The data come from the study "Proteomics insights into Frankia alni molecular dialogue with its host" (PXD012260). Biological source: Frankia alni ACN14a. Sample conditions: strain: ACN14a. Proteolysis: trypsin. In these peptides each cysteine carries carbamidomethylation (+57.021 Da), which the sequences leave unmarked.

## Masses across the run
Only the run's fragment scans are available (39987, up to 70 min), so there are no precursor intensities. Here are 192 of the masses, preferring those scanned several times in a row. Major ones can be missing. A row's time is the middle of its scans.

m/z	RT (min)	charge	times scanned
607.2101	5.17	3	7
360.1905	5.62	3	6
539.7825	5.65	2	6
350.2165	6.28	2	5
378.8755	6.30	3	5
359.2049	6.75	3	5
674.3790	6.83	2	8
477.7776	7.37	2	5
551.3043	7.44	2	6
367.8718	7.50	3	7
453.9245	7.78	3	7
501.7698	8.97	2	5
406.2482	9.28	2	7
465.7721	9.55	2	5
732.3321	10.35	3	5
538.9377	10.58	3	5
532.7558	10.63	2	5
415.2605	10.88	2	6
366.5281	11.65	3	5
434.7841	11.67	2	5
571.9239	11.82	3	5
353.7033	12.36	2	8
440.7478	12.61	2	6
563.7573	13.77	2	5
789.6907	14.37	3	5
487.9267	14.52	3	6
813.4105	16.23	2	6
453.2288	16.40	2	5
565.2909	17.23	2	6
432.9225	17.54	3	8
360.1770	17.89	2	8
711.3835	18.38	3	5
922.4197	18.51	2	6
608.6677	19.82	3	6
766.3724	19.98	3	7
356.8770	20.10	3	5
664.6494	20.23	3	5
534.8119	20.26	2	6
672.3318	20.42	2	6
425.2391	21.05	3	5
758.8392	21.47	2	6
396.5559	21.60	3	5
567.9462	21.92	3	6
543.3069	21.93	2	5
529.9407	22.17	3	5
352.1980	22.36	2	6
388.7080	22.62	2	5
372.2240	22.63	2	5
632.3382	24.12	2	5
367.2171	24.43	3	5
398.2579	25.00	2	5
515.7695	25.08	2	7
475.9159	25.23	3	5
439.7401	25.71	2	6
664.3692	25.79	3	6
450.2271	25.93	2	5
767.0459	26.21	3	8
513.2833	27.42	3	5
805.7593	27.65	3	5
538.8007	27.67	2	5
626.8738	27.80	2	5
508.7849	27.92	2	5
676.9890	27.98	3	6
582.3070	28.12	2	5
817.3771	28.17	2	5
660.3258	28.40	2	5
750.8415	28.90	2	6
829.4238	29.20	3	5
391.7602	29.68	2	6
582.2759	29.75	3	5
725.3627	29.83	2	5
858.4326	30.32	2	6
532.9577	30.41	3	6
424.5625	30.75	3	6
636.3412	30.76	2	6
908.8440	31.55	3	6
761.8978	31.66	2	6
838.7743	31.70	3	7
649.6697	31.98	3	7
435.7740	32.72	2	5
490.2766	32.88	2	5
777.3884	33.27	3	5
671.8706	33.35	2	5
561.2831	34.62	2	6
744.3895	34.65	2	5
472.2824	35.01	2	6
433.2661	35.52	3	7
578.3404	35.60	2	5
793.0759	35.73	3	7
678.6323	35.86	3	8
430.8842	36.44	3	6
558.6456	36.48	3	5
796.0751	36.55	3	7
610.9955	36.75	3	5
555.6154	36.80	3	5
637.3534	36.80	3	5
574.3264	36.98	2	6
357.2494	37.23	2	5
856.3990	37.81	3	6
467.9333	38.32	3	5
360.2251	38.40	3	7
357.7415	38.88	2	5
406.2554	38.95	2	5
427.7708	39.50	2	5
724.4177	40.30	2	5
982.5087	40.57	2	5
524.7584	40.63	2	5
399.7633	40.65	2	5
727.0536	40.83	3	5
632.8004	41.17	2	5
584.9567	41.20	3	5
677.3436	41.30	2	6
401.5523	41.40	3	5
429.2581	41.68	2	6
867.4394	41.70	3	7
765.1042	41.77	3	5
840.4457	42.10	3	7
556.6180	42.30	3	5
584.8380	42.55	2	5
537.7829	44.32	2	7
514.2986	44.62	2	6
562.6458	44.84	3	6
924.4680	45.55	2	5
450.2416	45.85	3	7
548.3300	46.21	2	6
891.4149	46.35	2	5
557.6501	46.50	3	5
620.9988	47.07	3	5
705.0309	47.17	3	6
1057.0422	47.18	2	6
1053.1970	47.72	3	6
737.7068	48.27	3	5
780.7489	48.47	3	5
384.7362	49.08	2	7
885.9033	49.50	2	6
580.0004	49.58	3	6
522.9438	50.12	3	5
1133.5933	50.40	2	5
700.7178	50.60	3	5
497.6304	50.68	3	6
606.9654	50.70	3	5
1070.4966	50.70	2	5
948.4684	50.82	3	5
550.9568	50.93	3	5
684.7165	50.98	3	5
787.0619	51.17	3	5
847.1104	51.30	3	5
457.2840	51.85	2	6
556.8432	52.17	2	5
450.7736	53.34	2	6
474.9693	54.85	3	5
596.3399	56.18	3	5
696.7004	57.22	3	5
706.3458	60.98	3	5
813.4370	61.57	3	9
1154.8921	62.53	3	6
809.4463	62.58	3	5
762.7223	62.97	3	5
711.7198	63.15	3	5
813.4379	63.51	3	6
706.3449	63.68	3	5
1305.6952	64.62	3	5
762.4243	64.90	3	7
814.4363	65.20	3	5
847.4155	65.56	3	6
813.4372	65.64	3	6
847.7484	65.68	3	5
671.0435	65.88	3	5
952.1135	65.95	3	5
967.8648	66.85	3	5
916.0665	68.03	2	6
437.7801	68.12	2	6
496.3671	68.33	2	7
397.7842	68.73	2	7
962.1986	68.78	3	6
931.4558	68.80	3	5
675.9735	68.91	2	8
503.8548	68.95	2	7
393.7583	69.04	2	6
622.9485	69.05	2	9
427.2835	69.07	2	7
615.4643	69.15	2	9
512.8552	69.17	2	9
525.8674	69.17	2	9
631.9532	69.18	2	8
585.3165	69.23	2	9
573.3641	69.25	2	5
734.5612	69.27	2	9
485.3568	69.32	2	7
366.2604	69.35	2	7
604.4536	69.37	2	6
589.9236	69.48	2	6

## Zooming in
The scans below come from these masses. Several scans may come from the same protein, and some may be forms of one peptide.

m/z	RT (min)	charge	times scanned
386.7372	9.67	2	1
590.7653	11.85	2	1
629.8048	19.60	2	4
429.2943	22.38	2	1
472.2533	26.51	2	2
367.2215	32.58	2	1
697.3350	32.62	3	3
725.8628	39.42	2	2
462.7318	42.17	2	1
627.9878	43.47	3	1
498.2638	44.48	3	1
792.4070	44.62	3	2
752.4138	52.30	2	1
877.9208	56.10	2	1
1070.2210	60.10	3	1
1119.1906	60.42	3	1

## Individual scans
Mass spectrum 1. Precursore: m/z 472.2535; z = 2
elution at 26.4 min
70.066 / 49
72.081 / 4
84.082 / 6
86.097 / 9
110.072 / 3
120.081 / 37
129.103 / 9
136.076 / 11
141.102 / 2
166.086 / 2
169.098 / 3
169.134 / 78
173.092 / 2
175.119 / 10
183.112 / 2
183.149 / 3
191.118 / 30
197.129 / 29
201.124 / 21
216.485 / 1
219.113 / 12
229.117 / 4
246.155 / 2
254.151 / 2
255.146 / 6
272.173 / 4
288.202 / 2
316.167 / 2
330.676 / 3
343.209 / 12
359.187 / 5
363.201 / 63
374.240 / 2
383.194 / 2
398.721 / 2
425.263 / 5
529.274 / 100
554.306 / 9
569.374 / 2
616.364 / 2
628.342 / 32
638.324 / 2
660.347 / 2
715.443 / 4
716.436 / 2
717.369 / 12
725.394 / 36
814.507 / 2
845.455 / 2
Match: FAPVGEAPR
Confidence: very strong
From: Pyridoxamine 5'-phosphate oxidase N-terminal domain-containing protein (FRAAL2441, Q0RN06)
Fragment ions:
* 70.066 = P immonium
* 72.081 = V immonium
* 120.081 = F immonium
* 141.102 = internal-AP-CO
* 169.098 = internal-AP
* 169.134 = internal-PV-CO
* 175.119 = y1
* 191.118 = a2
* 197.129 = internal-PV
* 219.113 = b2
* 254.151 = internal-PVG
* 255.146 = y2-NH3
* 272.173 = y2
* 316.167 = b3
* 343.209 = y3
* 363.201 = y7^2
* 383.194 = internal-PVGE
* 398.721 = y8^2
* 529.274 = y5
* 628.342 = y6
* 725.394 = y7

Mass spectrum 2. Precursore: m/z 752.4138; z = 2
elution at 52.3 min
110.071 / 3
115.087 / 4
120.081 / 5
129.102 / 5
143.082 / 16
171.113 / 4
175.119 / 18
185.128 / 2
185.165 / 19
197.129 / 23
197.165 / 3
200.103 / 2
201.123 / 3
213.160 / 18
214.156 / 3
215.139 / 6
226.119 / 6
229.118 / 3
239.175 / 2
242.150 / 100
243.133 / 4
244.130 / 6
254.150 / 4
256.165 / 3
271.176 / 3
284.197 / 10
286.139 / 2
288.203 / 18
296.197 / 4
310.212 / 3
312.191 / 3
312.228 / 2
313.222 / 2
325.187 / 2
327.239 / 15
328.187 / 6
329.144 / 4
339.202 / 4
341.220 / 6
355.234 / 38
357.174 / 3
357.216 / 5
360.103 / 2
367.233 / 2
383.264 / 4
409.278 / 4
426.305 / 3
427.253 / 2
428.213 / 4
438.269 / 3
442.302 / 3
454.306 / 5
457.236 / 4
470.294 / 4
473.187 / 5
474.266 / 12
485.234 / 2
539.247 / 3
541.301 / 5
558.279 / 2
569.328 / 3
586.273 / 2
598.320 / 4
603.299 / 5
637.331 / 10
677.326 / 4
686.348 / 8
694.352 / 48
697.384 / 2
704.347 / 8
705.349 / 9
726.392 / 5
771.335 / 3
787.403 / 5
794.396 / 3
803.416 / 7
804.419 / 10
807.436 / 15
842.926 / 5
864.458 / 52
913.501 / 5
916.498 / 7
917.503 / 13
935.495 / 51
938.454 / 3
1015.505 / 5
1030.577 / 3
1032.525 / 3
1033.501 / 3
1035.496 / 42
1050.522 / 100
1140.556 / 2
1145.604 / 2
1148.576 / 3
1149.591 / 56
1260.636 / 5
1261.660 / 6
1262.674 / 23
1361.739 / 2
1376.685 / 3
Match: AAVLVDAGIGYGELR
Confidence: very strong
From: Pyridoxamine 5'-phosphate oxidase N-terminal domain-containing protein (FRAAL2441, Q0RN06)
Fragment ions:
* 115.087 = a2
* 143.082 = b2
* 171.113 = internal-AV
* 175.119 = y1
* 185.165 = internal-VL-CO
* 213.160 = internal-VL
* 214.156 = a3
* 215.139 = internal-EL-CO
* 242.150 = b3
* 243.133 = internal-EL
* 271.176 = y2-NH3
* 284.197 = internal-AVL
* 286.139 = internal-VDA
* 288.203 = y2
* 312.228 = internal-VLV
* 327.239 = a4
* 328.187 = internal-LVD
* 355.234 = b4
* 383.264 = internal-AVLV
* 426.305 = a5
* 427.253 = internal-VLVD
* 454.306 = b5
* 457.236 = y4-NH3
* 474.266 = y4
* 569.328 = b6
* 637.331 = y5
* 677.326 = y6-NH3
* 694.352 = y6
* 697.384 = b8
* 807.436 = y7
* 864.458 = y8
* 935.495 = y9
* 1033.501 = y10-NH3
* 1050.522 = y10
* 1149.591 = y11
* 1262.674 = y12
* 1361.739 = y13

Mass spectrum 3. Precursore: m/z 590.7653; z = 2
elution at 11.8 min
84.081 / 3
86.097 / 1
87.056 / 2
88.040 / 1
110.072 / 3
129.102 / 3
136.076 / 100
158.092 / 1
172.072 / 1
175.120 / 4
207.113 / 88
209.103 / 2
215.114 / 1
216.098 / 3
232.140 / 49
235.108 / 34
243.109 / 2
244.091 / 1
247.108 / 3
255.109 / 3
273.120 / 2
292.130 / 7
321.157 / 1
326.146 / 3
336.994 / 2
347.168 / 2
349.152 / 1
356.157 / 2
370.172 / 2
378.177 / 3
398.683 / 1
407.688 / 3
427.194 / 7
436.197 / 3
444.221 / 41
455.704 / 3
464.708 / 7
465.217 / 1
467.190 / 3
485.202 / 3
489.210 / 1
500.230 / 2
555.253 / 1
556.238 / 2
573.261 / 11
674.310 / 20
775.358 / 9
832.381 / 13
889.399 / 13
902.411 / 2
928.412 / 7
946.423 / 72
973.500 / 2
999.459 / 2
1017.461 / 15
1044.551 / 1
Match: YAGGGTTEPDGR
Confidence: very strong
From: Pyridoxamine 5'-phosphate oxidase N-terminal domain-containing protein (FRAAL2441, Q0RN06)
Fragment ions:
* 88.040 = D immonium
* 136.076 = Y immonium
* 158.092 = y1-NH3
* 172.072 = internal-GGG
* 175.120 = y1
* 207.113 = a2
* 215.114 = y2-NH3
* 216.098 = internal-GGT
* 232.140 = y2
* 235.108 = b2
* 243.109 = internal-AGGG
* 273.120 = internal-GGGT
* 292.130 = b3
* 321.157 = a4
* 347.168 = y3
* 349.152 = b4
* 407.688 = y8-H2O^2
* 427.194 = y4-NH3
* 436.197 = y9-H2O^2
* 444.221 = y4
* 464.708 = y10-H2O^2
* 489.210 = b6-H2O
* 500.230 = y11-H2O^2
* 555.253 = y5-H2O
* 556.238 = y5-NH3
* 573.261 = y5
* 674.310 = y6
* 775.358 = y7
* 832.381 = y8
* 889.399 = y9
* 928.412 = y10-H2O
* 946.423 = y10
* 999.459 = y11-H2O
* 1017.461 = y11

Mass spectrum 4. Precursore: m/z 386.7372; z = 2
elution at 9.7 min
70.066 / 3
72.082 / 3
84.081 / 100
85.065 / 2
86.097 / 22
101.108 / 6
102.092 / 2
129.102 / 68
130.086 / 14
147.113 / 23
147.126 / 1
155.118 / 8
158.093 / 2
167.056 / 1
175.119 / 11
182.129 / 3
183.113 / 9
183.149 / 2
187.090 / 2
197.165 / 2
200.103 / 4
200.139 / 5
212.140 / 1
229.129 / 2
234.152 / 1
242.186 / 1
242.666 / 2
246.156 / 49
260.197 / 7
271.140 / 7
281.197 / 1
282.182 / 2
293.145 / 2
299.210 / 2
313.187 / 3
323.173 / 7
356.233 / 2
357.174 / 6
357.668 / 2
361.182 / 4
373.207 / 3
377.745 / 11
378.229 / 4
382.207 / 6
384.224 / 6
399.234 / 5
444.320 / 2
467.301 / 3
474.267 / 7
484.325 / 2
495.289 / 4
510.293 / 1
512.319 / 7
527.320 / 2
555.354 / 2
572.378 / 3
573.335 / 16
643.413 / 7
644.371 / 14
Match: KAVIDAR
Confidence: very strong
From: Probable transcriptional regulatory protein FRAAL2138 (FRAAL2138, Q0RNU9)
Fragment ions:
* 72.082 = V immonium
* 84.081 = K-NH3 immonium
* 86.097 = L/I immonium
* 101.108 = a1
* 158.093 = y1-NH3
* 175.119 = y1
* 182.129 = b2-H2O
* 183.113 = b2-NH3
* 200.139 = b2
* 229.129 = y2-NH3
* 246.156 = y2
* 281.197 = b3-H2O
* 282.182 = b3-NH3
* 299.210 = b3
* 361.182 = y3
* 378.229 = precursor-NH3^2
* 474.267 = y4
* 510.293 = b5-NH3
* 527.320 = b5
* 573.335 = y5
* 644.371 = y6
Likely interfering peptide: KAQAIIK/2 at m/z 386.26, with y1 147.113, y2 260.197, b4 399.234, y4 444.320, b5 512.319, y5 572.378, y6 643.413

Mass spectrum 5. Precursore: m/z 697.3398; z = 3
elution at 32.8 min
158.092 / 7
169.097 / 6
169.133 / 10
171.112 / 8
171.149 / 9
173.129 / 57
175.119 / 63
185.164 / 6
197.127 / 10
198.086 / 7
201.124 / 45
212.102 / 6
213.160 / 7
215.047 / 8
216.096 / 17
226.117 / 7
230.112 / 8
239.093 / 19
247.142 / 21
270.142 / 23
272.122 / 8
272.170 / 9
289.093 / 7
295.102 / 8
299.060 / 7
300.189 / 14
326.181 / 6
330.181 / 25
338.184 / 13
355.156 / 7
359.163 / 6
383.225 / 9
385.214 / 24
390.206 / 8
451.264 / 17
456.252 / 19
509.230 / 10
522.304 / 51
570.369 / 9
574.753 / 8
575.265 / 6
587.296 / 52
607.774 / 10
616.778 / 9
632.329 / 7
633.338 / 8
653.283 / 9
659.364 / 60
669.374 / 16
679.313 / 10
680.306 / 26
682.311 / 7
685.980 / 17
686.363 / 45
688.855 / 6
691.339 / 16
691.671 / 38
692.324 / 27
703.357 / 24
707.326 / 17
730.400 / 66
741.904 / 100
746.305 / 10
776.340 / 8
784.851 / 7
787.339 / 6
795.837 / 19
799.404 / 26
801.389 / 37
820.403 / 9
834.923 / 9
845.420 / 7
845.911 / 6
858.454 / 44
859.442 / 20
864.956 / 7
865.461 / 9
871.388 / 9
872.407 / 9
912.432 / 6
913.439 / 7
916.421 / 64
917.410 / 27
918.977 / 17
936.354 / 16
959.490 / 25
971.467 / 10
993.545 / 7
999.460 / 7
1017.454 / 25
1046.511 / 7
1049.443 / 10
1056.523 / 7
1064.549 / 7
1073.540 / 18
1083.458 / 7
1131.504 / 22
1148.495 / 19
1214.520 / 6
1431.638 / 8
Match: RIDAMVDDTNTQAHALYR
Confidence: very strong
From: Acetyltransferase (FRAAL3908, Q0RIW4)
Fragment ions:
* 158.092 = y1-NH3
* 175.119 = y1
* 198.086 = internal-TN-H2O
* 212.102 = internal-TQ-H2O
* 216.096 = internal-TN
* 230.112 = internal-TQ
* 330.181 = y5^2
* 338.184 = y2
* 385.214 = b3
* 451.264 = y3
* 456.252 = b4
* 509.230 = b9^2
* 522.304 = y4
* 587.296 = b5
* 607.774 = b11-H2O^2
* 616.778 = b11^2
* 659.364 = y5
* 686.363 = b6
* 691.339 = precursor-H2O^3
* 691.671 = precursor-NH3^3
* 707.326 = b13-H2O^2
* 730.400 = y6
* 776.340 = b14-NH3^2
* 784.851 = b14^2
* 801.389 = b7
* 858.454 = y7
* 916.421 = b8
* 959.490 = y8
* 999.460 = b9-H2O
* 1017.454 = b9
* 1056.523 = y9-NH3
* 1073.540 = y9
* 1131.504 = b10
* 1214.520 = b11-H2O
* 1431.638 = b13

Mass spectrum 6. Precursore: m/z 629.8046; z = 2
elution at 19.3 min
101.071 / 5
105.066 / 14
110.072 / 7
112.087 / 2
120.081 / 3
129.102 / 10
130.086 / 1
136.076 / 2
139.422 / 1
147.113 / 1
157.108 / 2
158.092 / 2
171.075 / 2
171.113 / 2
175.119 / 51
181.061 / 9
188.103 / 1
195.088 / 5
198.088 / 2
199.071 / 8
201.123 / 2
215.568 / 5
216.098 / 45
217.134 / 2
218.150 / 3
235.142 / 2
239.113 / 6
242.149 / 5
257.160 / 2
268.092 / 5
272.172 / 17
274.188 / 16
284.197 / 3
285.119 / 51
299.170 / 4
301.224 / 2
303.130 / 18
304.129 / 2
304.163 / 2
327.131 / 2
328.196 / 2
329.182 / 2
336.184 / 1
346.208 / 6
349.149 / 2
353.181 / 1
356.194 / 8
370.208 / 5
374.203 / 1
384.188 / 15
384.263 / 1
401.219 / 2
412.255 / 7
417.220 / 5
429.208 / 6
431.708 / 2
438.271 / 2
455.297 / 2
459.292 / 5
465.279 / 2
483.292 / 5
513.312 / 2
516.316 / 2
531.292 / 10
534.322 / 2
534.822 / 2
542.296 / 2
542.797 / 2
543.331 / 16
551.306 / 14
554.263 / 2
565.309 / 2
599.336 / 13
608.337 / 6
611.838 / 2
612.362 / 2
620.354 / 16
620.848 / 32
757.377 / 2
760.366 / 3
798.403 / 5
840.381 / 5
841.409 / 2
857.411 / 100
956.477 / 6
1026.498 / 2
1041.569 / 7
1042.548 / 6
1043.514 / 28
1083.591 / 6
Match: SQSVPNDNIER
Confidence: very strong
From: Probable transcriptional regulatory protein FRAAL2138 (FRAAL2138, Q0RNU9)
Fragment ions:
* 101.071 = Q immonium
* 112.087 = R-NH3 immonium
* 157.108 = y1-H2O
* 158.092 = y1-NH3
* 175.119 = y1
* 188.103 = a2
* 198.088 = b2-H2O
* 199.071 = b2-NH3
* 216.098 = b2
* 285.119 = b3-H2O
* 303.130 = b3
* 304.163 = y2
* 327.131 = internal-PND
* 384.188 = b4-H2O
* 429.208 = y7^2
* 531.292 = y4
* 760.366 = y6
* 840.381 = y7-NH3
* 857.411 = y7
* 956.477 = y8
* 1026.498 = y9-NH3
* 1043.514 = y9

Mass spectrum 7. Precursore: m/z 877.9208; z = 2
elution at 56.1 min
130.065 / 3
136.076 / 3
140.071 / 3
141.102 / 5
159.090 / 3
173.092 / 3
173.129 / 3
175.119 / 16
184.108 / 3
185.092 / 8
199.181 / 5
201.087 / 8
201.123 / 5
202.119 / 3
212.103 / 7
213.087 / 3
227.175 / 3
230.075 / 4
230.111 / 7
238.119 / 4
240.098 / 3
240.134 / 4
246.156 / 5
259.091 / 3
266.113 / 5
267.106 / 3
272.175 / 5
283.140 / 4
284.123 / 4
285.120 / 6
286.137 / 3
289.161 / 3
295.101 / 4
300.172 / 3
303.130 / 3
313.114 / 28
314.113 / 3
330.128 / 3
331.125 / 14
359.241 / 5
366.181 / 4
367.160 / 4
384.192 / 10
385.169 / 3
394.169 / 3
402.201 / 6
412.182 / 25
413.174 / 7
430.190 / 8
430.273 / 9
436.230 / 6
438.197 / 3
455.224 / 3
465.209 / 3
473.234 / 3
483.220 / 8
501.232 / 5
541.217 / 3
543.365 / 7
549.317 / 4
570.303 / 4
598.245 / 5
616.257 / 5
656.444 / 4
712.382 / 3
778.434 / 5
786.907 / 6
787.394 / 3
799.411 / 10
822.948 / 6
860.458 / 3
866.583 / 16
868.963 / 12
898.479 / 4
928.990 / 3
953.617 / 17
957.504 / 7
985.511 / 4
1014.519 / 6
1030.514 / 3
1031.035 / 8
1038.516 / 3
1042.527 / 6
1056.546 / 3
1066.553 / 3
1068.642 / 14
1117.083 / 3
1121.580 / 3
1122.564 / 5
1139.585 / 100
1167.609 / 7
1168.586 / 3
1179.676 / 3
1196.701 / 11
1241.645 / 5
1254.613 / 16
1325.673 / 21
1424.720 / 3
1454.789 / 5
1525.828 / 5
Match: N(+0.98)GGTVADPGSVSYLFNR
Confidence: very strong
From: Probable transcriptional regulatory protein FRAAL2138 (FRAAL2138, Q0RNU9)
Fragment ions:
* 136.076 = Y immonium
* 173.129 = internal-TV-CO
* 175.119 = y1
* 185.092 = internal-DP-CO
* 201.123 = internal-TV
* 213.087 = internal-DP
* 230.075 = b3
* 284.123 = internal-ADP
* 289.161 = y2
* 303.130 = a4
* 313.114 = b4-H2O
* 331.125 = b4
* 402.201 = a5
* 412.182 = b5-H2O
* 430.190 = b5
* 436.230 = y3
* 473.234 = a6
* 483.220 = b6-H2O
* 501.232 = b6
* 549.317 = y4
* 570.303 = y10^2
* 598.245 = b7-H2O
* 616.257 = b7
* 712.382 = y5
* 799.411 = y6
* 898.479 = y7
* 985.511 = y8
* 1042.527 = y9
* 1121.580 = y10-H2O
* 1122.564 = y10-NH3
* 1139.585 = y10
* 1254.613 = y11
* 1424.720 = y13

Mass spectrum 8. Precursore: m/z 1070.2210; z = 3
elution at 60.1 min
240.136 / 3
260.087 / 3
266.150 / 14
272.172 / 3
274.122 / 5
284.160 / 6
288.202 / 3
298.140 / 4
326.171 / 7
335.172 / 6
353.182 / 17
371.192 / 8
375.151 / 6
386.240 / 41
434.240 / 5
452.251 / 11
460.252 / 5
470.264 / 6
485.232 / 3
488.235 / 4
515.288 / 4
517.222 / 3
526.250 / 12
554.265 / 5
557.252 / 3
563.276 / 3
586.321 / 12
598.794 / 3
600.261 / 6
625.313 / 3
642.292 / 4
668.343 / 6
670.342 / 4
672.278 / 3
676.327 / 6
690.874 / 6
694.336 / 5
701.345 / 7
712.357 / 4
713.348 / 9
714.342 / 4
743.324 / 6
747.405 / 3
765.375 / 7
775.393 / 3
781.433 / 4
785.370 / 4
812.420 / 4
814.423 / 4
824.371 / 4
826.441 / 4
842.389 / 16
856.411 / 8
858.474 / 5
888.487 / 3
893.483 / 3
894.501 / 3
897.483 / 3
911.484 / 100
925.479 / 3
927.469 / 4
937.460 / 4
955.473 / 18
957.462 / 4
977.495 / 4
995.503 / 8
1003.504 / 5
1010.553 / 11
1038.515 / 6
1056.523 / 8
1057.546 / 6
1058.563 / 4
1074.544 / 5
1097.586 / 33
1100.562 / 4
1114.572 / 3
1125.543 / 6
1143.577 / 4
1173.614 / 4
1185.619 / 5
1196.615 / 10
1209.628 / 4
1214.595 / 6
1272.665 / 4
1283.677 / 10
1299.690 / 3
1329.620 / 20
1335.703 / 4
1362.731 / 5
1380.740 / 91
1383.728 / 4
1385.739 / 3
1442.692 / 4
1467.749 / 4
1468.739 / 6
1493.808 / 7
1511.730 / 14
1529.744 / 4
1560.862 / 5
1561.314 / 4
Match: VAAGDADLEITSADISWLPSVSVPLDAEPAAK
Confidence: strong
From: Probable transcriptional regulatory protein FRAAL2138 (FRAAL2138, Q0RNU9)
Fragment ions:
* 240.136 = internal-PAA
* 266.150 = internal-PSV-H2O
* 284.160 = internal-PSV
* 298.140 = internal-AEP
* 326.171 = internal-PLD
* 371.192 = internal-PSVS
* 375.151 = internal-TSAD
* 386.240 = y4
* 470.264 = internal-PSVSV
* 485.232 = b6
* 515.288 = y5
* 526.250 = internal-PLDAE
* 586.321 = y6
* 600.261 = b7
* 690.874 = y14^2
* 701.345 = y7
* 713.348 = b8
* 747.405 = y15^2
* 814.423 = y8
* 824.371 = b9-H2O
* 842.389 = b9
* 893.483 = y9-H2O
* 911.484 = y9
* 937.460 = b10-H2O
* 955.473 = b10
* 1010.553 = y10
* 1038.515 = b11-H2O
* 1056.523 = b11
* 1097.586 = y11
* 1125.543 = b12-H2O
* 1214.595 = b13
* 1283.677 = y13
* 1329.620 = b14
* 1362.731 = y14-H2O
* 1380.740 = y14
* 1442.692 = b15
* 1493.808 = y15
* 1511.730 = b16-H2O
* 1529.744 = b16

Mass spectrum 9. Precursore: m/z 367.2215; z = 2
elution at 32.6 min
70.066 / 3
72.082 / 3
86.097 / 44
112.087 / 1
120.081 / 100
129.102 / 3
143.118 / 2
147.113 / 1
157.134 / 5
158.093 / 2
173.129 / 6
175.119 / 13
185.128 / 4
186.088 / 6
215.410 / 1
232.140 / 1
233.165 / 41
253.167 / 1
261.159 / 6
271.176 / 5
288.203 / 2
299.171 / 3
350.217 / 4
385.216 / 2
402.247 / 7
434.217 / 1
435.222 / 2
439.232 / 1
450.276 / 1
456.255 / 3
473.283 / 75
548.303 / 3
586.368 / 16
Match: FLALGGR
Confidence: very strong
From: Acetyltransferase (FRAAL3908, Q0RIW4)
Fragment ions:
* 86.097 = L/I immonium
* 112.087 = R-NH3 immonium
* 120.081 = F immonium
* 157.134 = internal-LA-CO
* 158.093 = y1-NH3
* 175.119 = y1
* 185.128 = internal-LA
* 232.140 = y2
* 233.165 = a2
* 261.159 = b2
* 299.171 = internal-ALGG
* 385.216 = y4-NH3
* 402.247 = y4
* 456.255 = y5-NH3
* 473.283 = y5
* 586.368 = y6

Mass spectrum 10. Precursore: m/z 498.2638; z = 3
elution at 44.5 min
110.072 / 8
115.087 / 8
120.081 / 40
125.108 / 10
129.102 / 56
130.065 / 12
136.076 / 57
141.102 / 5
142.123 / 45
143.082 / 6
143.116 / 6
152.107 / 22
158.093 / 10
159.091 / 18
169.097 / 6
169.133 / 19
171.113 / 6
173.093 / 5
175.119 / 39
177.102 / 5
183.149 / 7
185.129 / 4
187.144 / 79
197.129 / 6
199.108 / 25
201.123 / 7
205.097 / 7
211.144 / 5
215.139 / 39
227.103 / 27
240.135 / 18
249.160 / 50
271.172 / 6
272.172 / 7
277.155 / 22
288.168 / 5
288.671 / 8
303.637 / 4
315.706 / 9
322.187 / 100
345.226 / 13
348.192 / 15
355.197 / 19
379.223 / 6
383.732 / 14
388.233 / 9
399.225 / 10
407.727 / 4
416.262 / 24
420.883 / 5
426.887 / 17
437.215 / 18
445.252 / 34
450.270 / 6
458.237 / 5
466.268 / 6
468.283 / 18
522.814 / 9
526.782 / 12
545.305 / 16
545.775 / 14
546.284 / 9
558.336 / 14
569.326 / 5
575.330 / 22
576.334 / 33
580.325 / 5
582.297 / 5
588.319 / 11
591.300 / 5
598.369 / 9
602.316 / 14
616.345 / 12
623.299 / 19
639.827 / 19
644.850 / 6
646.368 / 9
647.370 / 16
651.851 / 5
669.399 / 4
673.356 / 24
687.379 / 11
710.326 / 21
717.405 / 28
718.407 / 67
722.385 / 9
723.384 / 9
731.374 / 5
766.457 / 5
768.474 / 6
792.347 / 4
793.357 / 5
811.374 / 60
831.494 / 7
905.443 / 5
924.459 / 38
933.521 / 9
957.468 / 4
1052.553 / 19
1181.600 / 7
Match: LTPEKITSWDFR
Confidence: very strong
From: Pyridoxamine 5'-phosphate oxidase N-terminal domain-containing protein (FRAAL2441, Q0RN06)
Fragment ions:
* 120.081 = F immonium
* 158.093 = y1-NH3
* 159.091 = W immonium
* 175.119 = y1
* 187.144 = a2
* 197.129 = b2-H2O
* 215.139 = b2
* 303.637 = y4-NH3^2
* 322.187 = y2
* 355.197 = internal-PEK
* 426.887 = y10^3
* 437.215 = y3
* 468.283 = internal-PEKI
* 526.782 = y8^2
* 569.326 = b5
* 582.297 = y9-H2O^2
* 591.300 = y9^2
* 623.299 = y4
* 639.827 = y10^2
* 710.326 = y5
* 793.357 = y6-H2O
* 811.374 = y6
* 924.459 = y7
* 1052.553 = y8
* 1181.600 = y9

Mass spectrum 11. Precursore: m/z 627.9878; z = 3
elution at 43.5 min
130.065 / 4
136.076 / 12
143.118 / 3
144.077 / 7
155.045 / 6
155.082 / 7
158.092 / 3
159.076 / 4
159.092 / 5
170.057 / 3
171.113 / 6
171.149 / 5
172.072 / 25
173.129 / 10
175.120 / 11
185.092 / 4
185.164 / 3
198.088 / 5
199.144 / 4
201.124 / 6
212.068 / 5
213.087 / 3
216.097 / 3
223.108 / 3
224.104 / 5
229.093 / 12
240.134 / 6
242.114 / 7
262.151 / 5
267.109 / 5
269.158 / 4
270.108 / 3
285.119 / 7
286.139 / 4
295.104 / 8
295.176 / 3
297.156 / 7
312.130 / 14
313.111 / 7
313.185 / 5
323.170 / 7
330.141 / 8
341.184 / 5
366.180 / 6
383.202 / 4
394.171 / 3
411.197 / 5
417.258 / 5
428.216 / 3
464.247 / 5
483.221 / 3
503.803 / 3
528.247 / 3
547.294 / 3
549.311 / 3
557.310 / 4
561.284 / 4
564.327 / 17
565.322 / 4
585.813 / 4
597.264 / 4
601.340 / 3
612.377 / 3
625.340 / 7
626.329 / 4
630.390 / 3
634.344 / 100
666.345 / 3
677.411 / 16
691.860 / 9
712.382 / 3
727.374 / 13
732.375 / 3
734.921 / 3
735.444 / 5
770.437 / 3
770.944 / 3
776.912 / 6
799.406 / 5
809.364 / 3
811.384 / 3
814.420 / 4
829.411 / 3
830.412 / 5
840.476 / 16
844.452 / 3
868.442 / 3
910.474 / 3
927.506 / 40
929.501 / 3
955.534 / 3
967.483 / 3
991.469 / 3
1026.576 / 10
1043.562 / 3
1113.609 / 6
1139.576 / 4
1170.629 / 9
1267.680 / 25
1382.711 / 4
Match: NGGTVADPGSVSYLFNRK
Confidence: very strong
From: Probable transcriptional regulatory protein FRAAL2138 (FRAAL2138, Q0RNU9)
Fragment ions:
* 136.076 = Y immonium
* 143.118 = internal-VA-CO
* 144.077 = a2
* 155.045 = b2-NH3
* 155.082 = internal-PG
* 159.076 = internal-GT
* 171.113 = internal-VA
* 172.072 = b2
* 173.129 = internal-TV-CO
* 185.092 = internal-DP-CO
* 198.088 = internal-GGT-H2O
* 201.124 = internal-TV
* 212.068 = b3-NH3
* 213.087 = internal-DP
* 216.097 = internal-GGT
* 224.104 = internal-PGS-H2O
* 229.093 = b3
* 242.114 = internal-PGS
* 270.108 = internal-DPG
* 286.139 = internal-VAD
* 312.130 = b4-H2O
* 313.111 = b4-NH3
* 330.141 = b4
* 341.184 = internal-PGSV
* 411.197 = b5-H2O
* 417.258 = y3
* 428.216 = internal-PGSVS
* 483.221 = b6-NH3
* 557.310 = y9^2
* 564.327 = y4
* 585.813 = y10^2
* 597.264 = b7-H2O
* 625.340 = y11-H2O^2
* 634.344 = y11^2
* 677.411 = y5
* 691.860 = y12^2
* 727.374 = y13^2
* 776.912 = y14^2
* 840.476 = y6
* 910.474 = y7-NH3
* 927.506 = y7
* 1026.576 = y8
* 1113.609 = y9
* 1170.629 = y10
* 1267.680 = y11
* 1382.711 = y12

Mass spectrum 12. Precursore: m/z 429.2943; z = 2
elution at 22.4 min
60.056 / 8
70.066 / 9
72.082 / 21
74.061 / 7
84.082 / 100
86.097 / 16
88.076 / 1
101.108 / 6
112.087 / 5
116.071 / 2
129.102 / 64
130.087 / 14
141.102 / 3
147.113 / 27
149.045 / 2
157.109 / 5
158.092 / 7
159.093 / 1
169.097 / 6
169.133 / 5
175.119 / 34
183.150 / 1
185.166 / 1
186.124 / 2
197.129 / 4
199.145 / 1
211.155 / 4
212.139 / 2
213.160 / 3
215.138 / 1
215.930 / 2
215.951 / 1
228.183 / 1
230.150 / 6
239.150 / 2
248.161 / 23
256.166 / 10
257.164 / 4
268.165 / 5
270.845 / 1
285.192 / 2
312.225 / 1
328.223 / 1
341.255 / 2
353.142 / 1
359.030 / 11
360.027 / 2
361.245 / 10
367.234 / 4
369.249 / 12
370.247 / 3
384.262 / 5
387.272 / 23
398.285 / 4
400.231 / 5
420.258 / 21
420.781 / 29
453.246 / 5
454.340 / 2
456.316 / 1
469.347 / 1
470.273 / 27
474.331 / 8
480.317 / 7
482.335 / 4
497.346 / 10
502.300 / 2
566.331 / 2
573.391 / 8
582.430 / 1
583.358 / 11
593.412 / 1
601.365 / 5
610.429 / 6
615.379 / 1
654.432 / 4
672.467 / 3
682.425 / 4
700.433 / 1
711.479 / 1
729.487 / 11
Match: KGVVLLTK
Confidence: very strong
From: Probable transcriptional regulatory protein FRAAL2138 (FRAAL2138, Q0RNU9)
Fragment ions:
* 72.082 = V immonium
* 74.061 = T immonium
* 84.082 = K-NH3 immonium
* 86.097 = L/I immonium
* 101.108 = a1
* 129.102 = y1-H2O
* 130.087 = y1-NH3
* 147.113 = y1
* 169.097 = b2-NH3
* 186.124 = b2
* 230.150 = y2-H2O
* 248.161 = y2
* 256.166 = internal-GVV
* 268.165 = b3-NH3
* 285.192 = b3
* 328.223 = y6-NH3^2
* 361.245 = y3
* 367.234 = b4-NH3
* 369.249 = internal-GVVL
* 384.262 = b4
* 420.781 = precursor-NH3^2
* 456.316 = y4-H2O
* 469.347 = a5
* 474.331 = y4
* 480.317 = b5-NH3
* 497.346 = b5
* 573.391 = y5
* 610.429 = b6
* 672.467 = y6
* 711.479 = b7
* 729.487 = y7
Likely interfering peptide: RVVDLVR/2 at m/z 428.77, with y1 175.119, y3 387.272, b4 470.273, y4 502.300, b5 583.358, y5 601.365, b6 682.425, y6 700.433

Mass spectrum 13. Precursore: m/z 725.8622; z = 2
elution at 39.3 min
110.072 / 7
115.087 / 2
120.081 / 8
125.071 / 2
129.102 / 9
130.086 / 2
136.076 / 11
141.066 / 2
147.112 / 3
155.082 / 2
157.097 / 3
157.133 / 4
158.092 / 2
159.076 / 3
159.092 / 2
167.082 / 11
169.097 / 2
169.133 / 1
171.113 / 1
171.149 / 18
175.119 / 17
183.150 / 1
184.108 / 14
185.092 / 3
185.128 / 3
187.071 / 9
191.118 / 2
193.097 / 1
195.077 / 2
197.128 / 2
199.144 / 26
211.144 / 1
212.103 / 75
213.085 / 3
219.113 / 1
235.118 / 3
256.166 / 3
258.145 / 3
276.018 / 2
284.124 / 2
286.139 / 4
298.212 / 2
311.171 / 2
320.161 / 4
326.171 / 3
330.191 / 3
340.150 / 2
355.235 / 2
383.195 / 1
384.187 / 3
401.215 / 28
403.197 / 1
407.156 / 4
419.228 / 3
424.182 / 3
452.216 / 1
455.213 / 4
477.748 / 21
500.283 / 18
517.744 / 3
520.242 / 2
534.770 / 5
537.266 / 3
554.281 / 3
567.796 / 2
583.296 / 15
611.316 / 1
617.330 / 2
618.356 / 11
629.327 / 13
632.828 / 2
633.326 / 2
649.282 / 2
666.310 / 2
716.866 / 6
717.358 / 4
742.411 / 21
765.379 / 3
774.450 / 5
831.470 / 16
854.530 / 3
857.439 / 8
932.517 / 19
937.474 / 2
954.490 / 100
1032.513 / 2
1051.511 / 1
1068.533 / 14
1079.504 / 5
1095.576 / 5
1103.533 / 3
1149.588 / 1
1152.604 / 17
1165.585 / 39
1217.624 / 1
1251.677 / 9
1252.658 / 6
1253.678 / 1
Match: ADVPNPDLEVPER
Confidence: very strong
From: Pyridoxamine 5'-phosphate oxidase N-terminal domain-containing protein (FRAAL2441, Q0RN06)
Fragment ions:
* 158.092 = y1-NH3
* 159.076 = a2
* 169.133 = internal-VP-CO
* 175.119 = y1
* 184.108 = internal-PN-CO
* 185.092 = internal-PD-CO
* 187.071 = b2
* 197.128 = internal-VP
* 212.103 = internal-PN
* 213.085 = internal-PD
* 258.145 = a3
* 286.139 = b3
* 311.171 = internal-VPN
* 326.171 = internal-PDL
* 383.195 = b4
* 384.187 = y3-NH3
* 401.215 = y3
* 424.182 = internal-PNPD
* 455.213 = internal-PDLE
* 477.748 = y8^2
* 500.283 = y4
* 534.770 = y9^2
* 537.266 = internal-PNPDL
* 554.281 = internal-PDLEV
* 583.296 = y10^2
* 611.316 = y5-H2O
* 629.327 = y5
* 632.828 = y11^2
* 633.326 = y11^2 iso1
* 666.310 = internal-PNPDLE
* 742.411 = y6
* 857.439 = y7
* 954.490 = y8
* 1051.511 = y9-NH3
* 1068.533 = y9
* 1165.585 = y10
Likely interfering peptide: VVVGYTGGVGSTVVR/2 at m/z 725.41, with b2 199.144, b3 298.212, b4 355.235, y6 618.356, y8 774.450, y9 831.470, y10 932.517, y11 1095.576, y12 1152.604, y13 1251.677

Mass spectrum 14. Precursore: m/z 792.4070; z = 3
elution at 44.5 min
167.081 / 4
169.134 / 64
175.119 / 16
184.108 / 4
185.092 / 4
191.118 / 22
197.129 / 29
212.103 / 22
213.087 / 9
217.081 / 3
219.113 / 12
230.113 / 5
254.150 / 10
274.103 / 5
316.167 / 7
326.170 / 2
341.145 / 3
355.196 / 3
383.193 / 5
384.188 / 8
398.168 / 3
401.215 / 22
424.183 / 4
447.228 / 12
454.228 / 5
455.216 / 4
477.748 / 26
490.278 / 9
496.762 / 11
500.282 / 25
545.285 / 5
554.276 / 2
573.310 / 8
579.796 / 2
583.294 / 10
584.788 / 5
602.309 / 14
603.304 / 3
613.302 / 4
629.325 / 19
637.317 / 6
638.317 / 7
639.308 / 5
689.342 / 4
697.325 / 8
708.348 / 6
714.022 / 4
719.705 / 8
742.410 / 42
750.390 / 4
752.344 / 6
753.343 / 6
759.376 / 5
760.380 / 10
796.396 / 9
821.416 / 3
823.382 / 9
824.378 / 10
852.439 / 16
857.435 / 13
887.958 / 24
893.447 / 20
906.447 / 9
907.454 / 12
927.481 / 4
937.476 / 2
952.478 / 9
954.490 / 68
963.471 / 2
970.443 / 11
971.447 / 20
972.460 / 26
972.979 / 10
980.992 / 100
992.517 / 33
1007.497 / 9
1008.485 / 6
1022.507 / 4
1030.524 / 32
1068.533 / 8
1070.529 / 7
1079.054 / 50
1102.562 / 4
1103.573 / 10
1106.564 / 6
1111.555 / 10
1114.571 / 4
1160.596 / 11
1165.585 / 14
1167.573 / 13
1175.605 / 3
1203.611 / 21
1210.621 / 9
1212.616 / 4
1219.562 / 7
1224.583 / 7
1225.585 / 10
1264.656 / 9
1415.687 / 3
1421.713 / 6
Compared with scan 13, this peptide measures about 924.49 Da heavier. The peaks in common include scan 13's y5, y6, y7, y8, y8^2, y9, y10 and y10^2. Moved by the same mass: that scan's b2 to 1111.555 (b11 here), b3 to 1210.621 (b12 here).
Match: FAPVGEAPRADVPNPDLEVPER
Confidence: very strong
From: Pyridoxamine 5'-phosphate oxidase N-terminal domain-containing protein (FRAAL2441, Q0RN06)
Fragment ions:
* 169.134 = internal-PV-CO
* 175.119 = y1
* 184.108 = internal-PN-CO
* 185.092 = internal-PD-CO
* 191.118 = a2
* 197.129 = internal-PV
* 212.103 = internal-PN
* 213.087 = internal-PD
* 219.113 = b2
* 254.150 = internal-PVG
* 316.167 = b3
* 326.170 = internal-PDL
* 383.193 = internal-PVGE
* 384.188 = y3-NH3
* 401.215 = y3
* 424.183 = internal-PNPD
* 454.228 = internal-PVGEA
* 455.216 = internal-PDLE
* 477.748 = y8^2
* 500.282 = y4
* 583.294 = y10^2
* 629.325 = y5
* 719.705 = y20^3
* 742.410 = y6
* 852.439 = y15^2
* 857.435 = y7
* 887.958 = y16^2
* 952.478 = y17^2
* 954.490 = y8
* 980.992 = y18^2
* 1030.524 = y19^2
* 1068.533 = y9
* 1070.529 = y20-NH3^2
* 1079.054 = y20^2
* 1111.555 = b11
* 1114.571 = y21^2
* 1165.585 = y10
* 1210.621 = b12
* 1264.656 = y11
* 1421.713 = b14
Likely interfering peptide: AASEGPVFADM(+15.99)PAFR/2 at m/z 791.37, with b3 230.113, y4 490.278, y5 637.317, y6 752.344, y7 823.382, y8 970.443

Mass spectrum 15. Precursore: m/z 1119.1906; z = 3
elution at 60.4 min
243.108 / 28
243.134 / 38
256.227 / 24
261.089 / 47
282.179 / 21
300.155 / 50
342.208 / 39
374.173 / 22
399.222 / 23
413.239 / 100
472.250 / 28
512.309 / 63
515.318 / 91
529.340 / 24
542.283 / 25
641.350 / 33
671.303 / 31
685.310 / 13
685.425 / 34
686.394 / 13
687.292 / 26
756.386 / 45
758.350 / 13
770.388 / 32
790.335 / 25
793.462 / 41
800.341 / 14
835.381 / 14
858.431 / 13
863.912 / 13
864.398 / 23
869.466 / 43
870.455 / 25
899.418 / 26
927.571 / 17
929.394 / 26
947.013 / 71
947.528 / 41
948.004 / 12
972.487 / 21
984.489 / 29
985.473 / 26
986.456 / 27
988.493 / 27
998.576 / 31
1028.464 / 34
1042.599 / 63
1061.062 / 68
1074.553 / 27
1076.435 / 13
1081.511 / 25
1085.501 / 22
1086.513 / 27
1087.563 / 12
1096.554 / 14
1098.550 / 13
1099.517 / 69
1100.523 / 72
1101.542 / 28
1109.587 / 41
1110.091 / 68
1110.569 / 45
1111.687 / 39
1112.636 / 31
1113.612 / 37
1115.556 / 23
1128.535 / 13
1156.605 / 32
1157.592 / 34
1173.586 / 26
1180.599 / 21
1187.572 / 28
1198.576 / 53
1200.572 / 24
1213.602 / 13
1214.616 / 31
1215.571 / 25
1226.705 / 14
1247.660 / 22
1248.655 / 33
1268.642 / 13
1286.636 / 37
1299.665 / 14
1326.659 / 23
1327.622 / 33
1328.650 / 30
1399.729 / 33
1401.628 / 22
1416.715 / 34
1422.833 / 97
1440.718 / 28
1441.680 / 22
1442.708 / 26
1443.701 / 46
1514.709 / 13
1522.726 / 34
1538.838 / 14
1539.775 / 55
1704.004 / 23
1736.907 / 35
Match: LVEAVEDLDDVQNVWFNGDISDDVMELVSS with an M+3 precursor
Confidence: moderate
Alternatives: LVEAVEDLDDVQNVWFN(+0.98)GDISDDVMELVSS with an M+2 precursor (very weak)
The extra dalton could be deamidation or an isotope peak.
From: Probable transcriptional regulatory protein FRAAL2138 (FRAAL2138, Q0RNU9)
Fragment ions, taking the likeliest candidate:
* 342.208 = b3
* 413.239 = b4
* 512.309 = b5
* 641.350 = b6
* 756.386 = b7
* 869.466 = b8
* 984.489 = b9
* 1081.511 = b10-H2O
* 1099.517 = b10
* 1100.523 = b10 iso1
* 1198.576 = b11
* 1326.659 = b12
* 1522.726 = b14-NH3
* 1539.775 = b14

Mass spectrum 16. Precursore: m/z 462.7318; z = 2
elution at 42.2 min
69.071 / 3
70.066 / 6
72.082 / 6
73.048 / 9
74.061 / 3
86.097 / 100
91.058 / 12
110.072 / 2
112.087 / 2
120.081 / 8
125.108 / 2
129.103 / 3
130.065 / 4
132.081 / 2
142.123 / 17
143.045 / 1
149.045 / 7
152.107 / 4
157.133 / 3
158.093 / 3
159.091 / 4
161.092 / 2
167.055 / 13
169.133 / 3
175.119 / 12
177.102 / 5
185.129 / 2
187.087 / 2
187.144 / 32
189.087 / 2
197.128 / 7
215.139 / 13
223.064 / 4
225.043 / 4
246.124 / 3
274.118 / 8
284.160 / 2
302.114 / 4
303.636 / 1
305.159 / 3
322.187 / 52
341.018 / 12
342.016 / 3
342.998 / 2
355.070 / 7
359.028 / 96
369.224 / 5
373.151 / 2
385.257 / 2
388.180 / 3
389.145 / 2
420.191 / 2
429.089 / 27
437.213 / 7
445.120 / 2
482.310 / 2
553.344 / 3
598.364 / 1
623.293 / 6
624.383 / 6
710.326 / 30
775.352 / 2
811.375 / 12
Against scan 10, the neutral mass is about 568.32 Da lighter. Recurring here: that scan's b2, y1, y2, y3, y4, y5 and y6.
Match: ITSWDFR
Confidence: very strong
From: Pyridoxamine 5'-phosphate oxidase N-terminal domain-containing protein (FRAAL2441, Q0RN06)
Fragment ions:
* 74.061 = T immonium
* 86.097 = L/I immonium
* 112.087 = R-NH3 immonium
* 120.081 = F immonium
* 158.093 = y1-NH3
* 159.091 = W immonium
* 161.092 = internal-TS-CO
* 175.119 = y1
* 187.144 = a2
* 189.087 = internal-TS
* 197.128 = b2-H2O
* 215.139 = b2
* 246.124 = internal-SW-CO
* 274.118 = internal-SW
* 284.160 = b3-H2O
* 302.114 = internal-WD
* 303.636 = y4-NH3^2
* 305.159 = y2-NH3
* 322.187 = y2
* 389.145 = internal-SWD
* 420.191 = y3-NH3
* 437.213 = y3
* 623.293 = y4
* 710.326 = y5
* 811.375 = y6

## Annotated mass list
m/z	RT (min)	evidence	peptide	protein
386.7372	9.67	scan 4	KAVIDAR	FRAAL2138
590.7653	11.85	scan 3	YAGGGTTEPDGR	Pyridoxamine 5'-phosphate oxidase N-terminal domain-containing protein (Q0RN06)
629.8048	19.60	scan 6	SQSVPNDNIER	FRAAL2138
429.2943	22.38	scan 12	KGVVLLTK	FRAAL2138
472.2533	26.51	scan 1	FAPVGEAPR	Pyridoxamine 5'-phosphate oxidase N-terminal domain-containing protein (Q0RN06)
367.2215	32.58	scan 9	FLALGGR	Acetyltransferase (Q0RIW4)
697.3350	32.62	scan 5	RIDAMVDDTNTQAHALYR	Acetyltransferase (Q0RIW4)
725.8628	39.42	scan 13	ADVPNPDLEVPER	Pyridoxamine 5'-phosphate oxidase N-terminal domain-containing protein (Q0RN06)
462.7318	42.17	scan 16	ITSWDFR	Pyridoxamine 5'-phosphate oxidase N-terminal domain-containing protein (Q0RN06)
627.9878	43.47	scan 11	NGGTVADPGSVSYLFNRK	FRAAL2138
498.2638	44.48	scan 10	LTPEKITSWDFR	Pyridoxamine 5'-phosphate oxidase N-terminal domain-containing protein (Q0RN06)
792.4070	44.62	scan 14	FAPVGEAPRADVPNPDLEVPER	Pyridoxamine 5'-phosphate oxidase N-terminal domain-containing protein (Q0RN06)
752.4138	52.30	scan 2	AAVLVDAGIGYGELR	Pyridoxamine 5'-phosphate oxidase N-terminal domain-containing protein (Q0RN06)
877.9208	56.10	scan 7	N(+0.98)GGTVADPGSVSYLFNR	FRAAL2138
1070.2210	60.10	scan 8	VAAGDADLEITSADISWLPSVSVPLDAEPAAK	FRAAL2138
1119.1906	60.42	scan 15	LVEAVEDLDDVQNVWFNGDISDDVMELVSS with an M+3 precursor (uncertain)	FRAAL2138

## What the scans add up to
- Scans 1, 2, 3, 10, 13, 14 and 16: 7 peptides of Pyridoxamine 5'-phosphate oxidase N-terminal domain-containing protein (FRAAL2441, Q0RN06). These scans cover residues 71-85, 93-114, 120-131 and 137-148 of its 150 residues.
- Scans 4, 6, 7, 8, 11, 12 and 15: 7 peptides of Probable transcriptional regulatory protein FRAAL2138 (FRAAL2138, Q0RNU9). These scans cover residues 14-20, 58-68, 121-145, 187-218 and 222-251 of its 251 residues.
- Scans 5 and 9: 2 peptides of Acetyltransferase (FRAAL3908, Q0RIW4). These scans cover residues 69-93 of its 112 residues.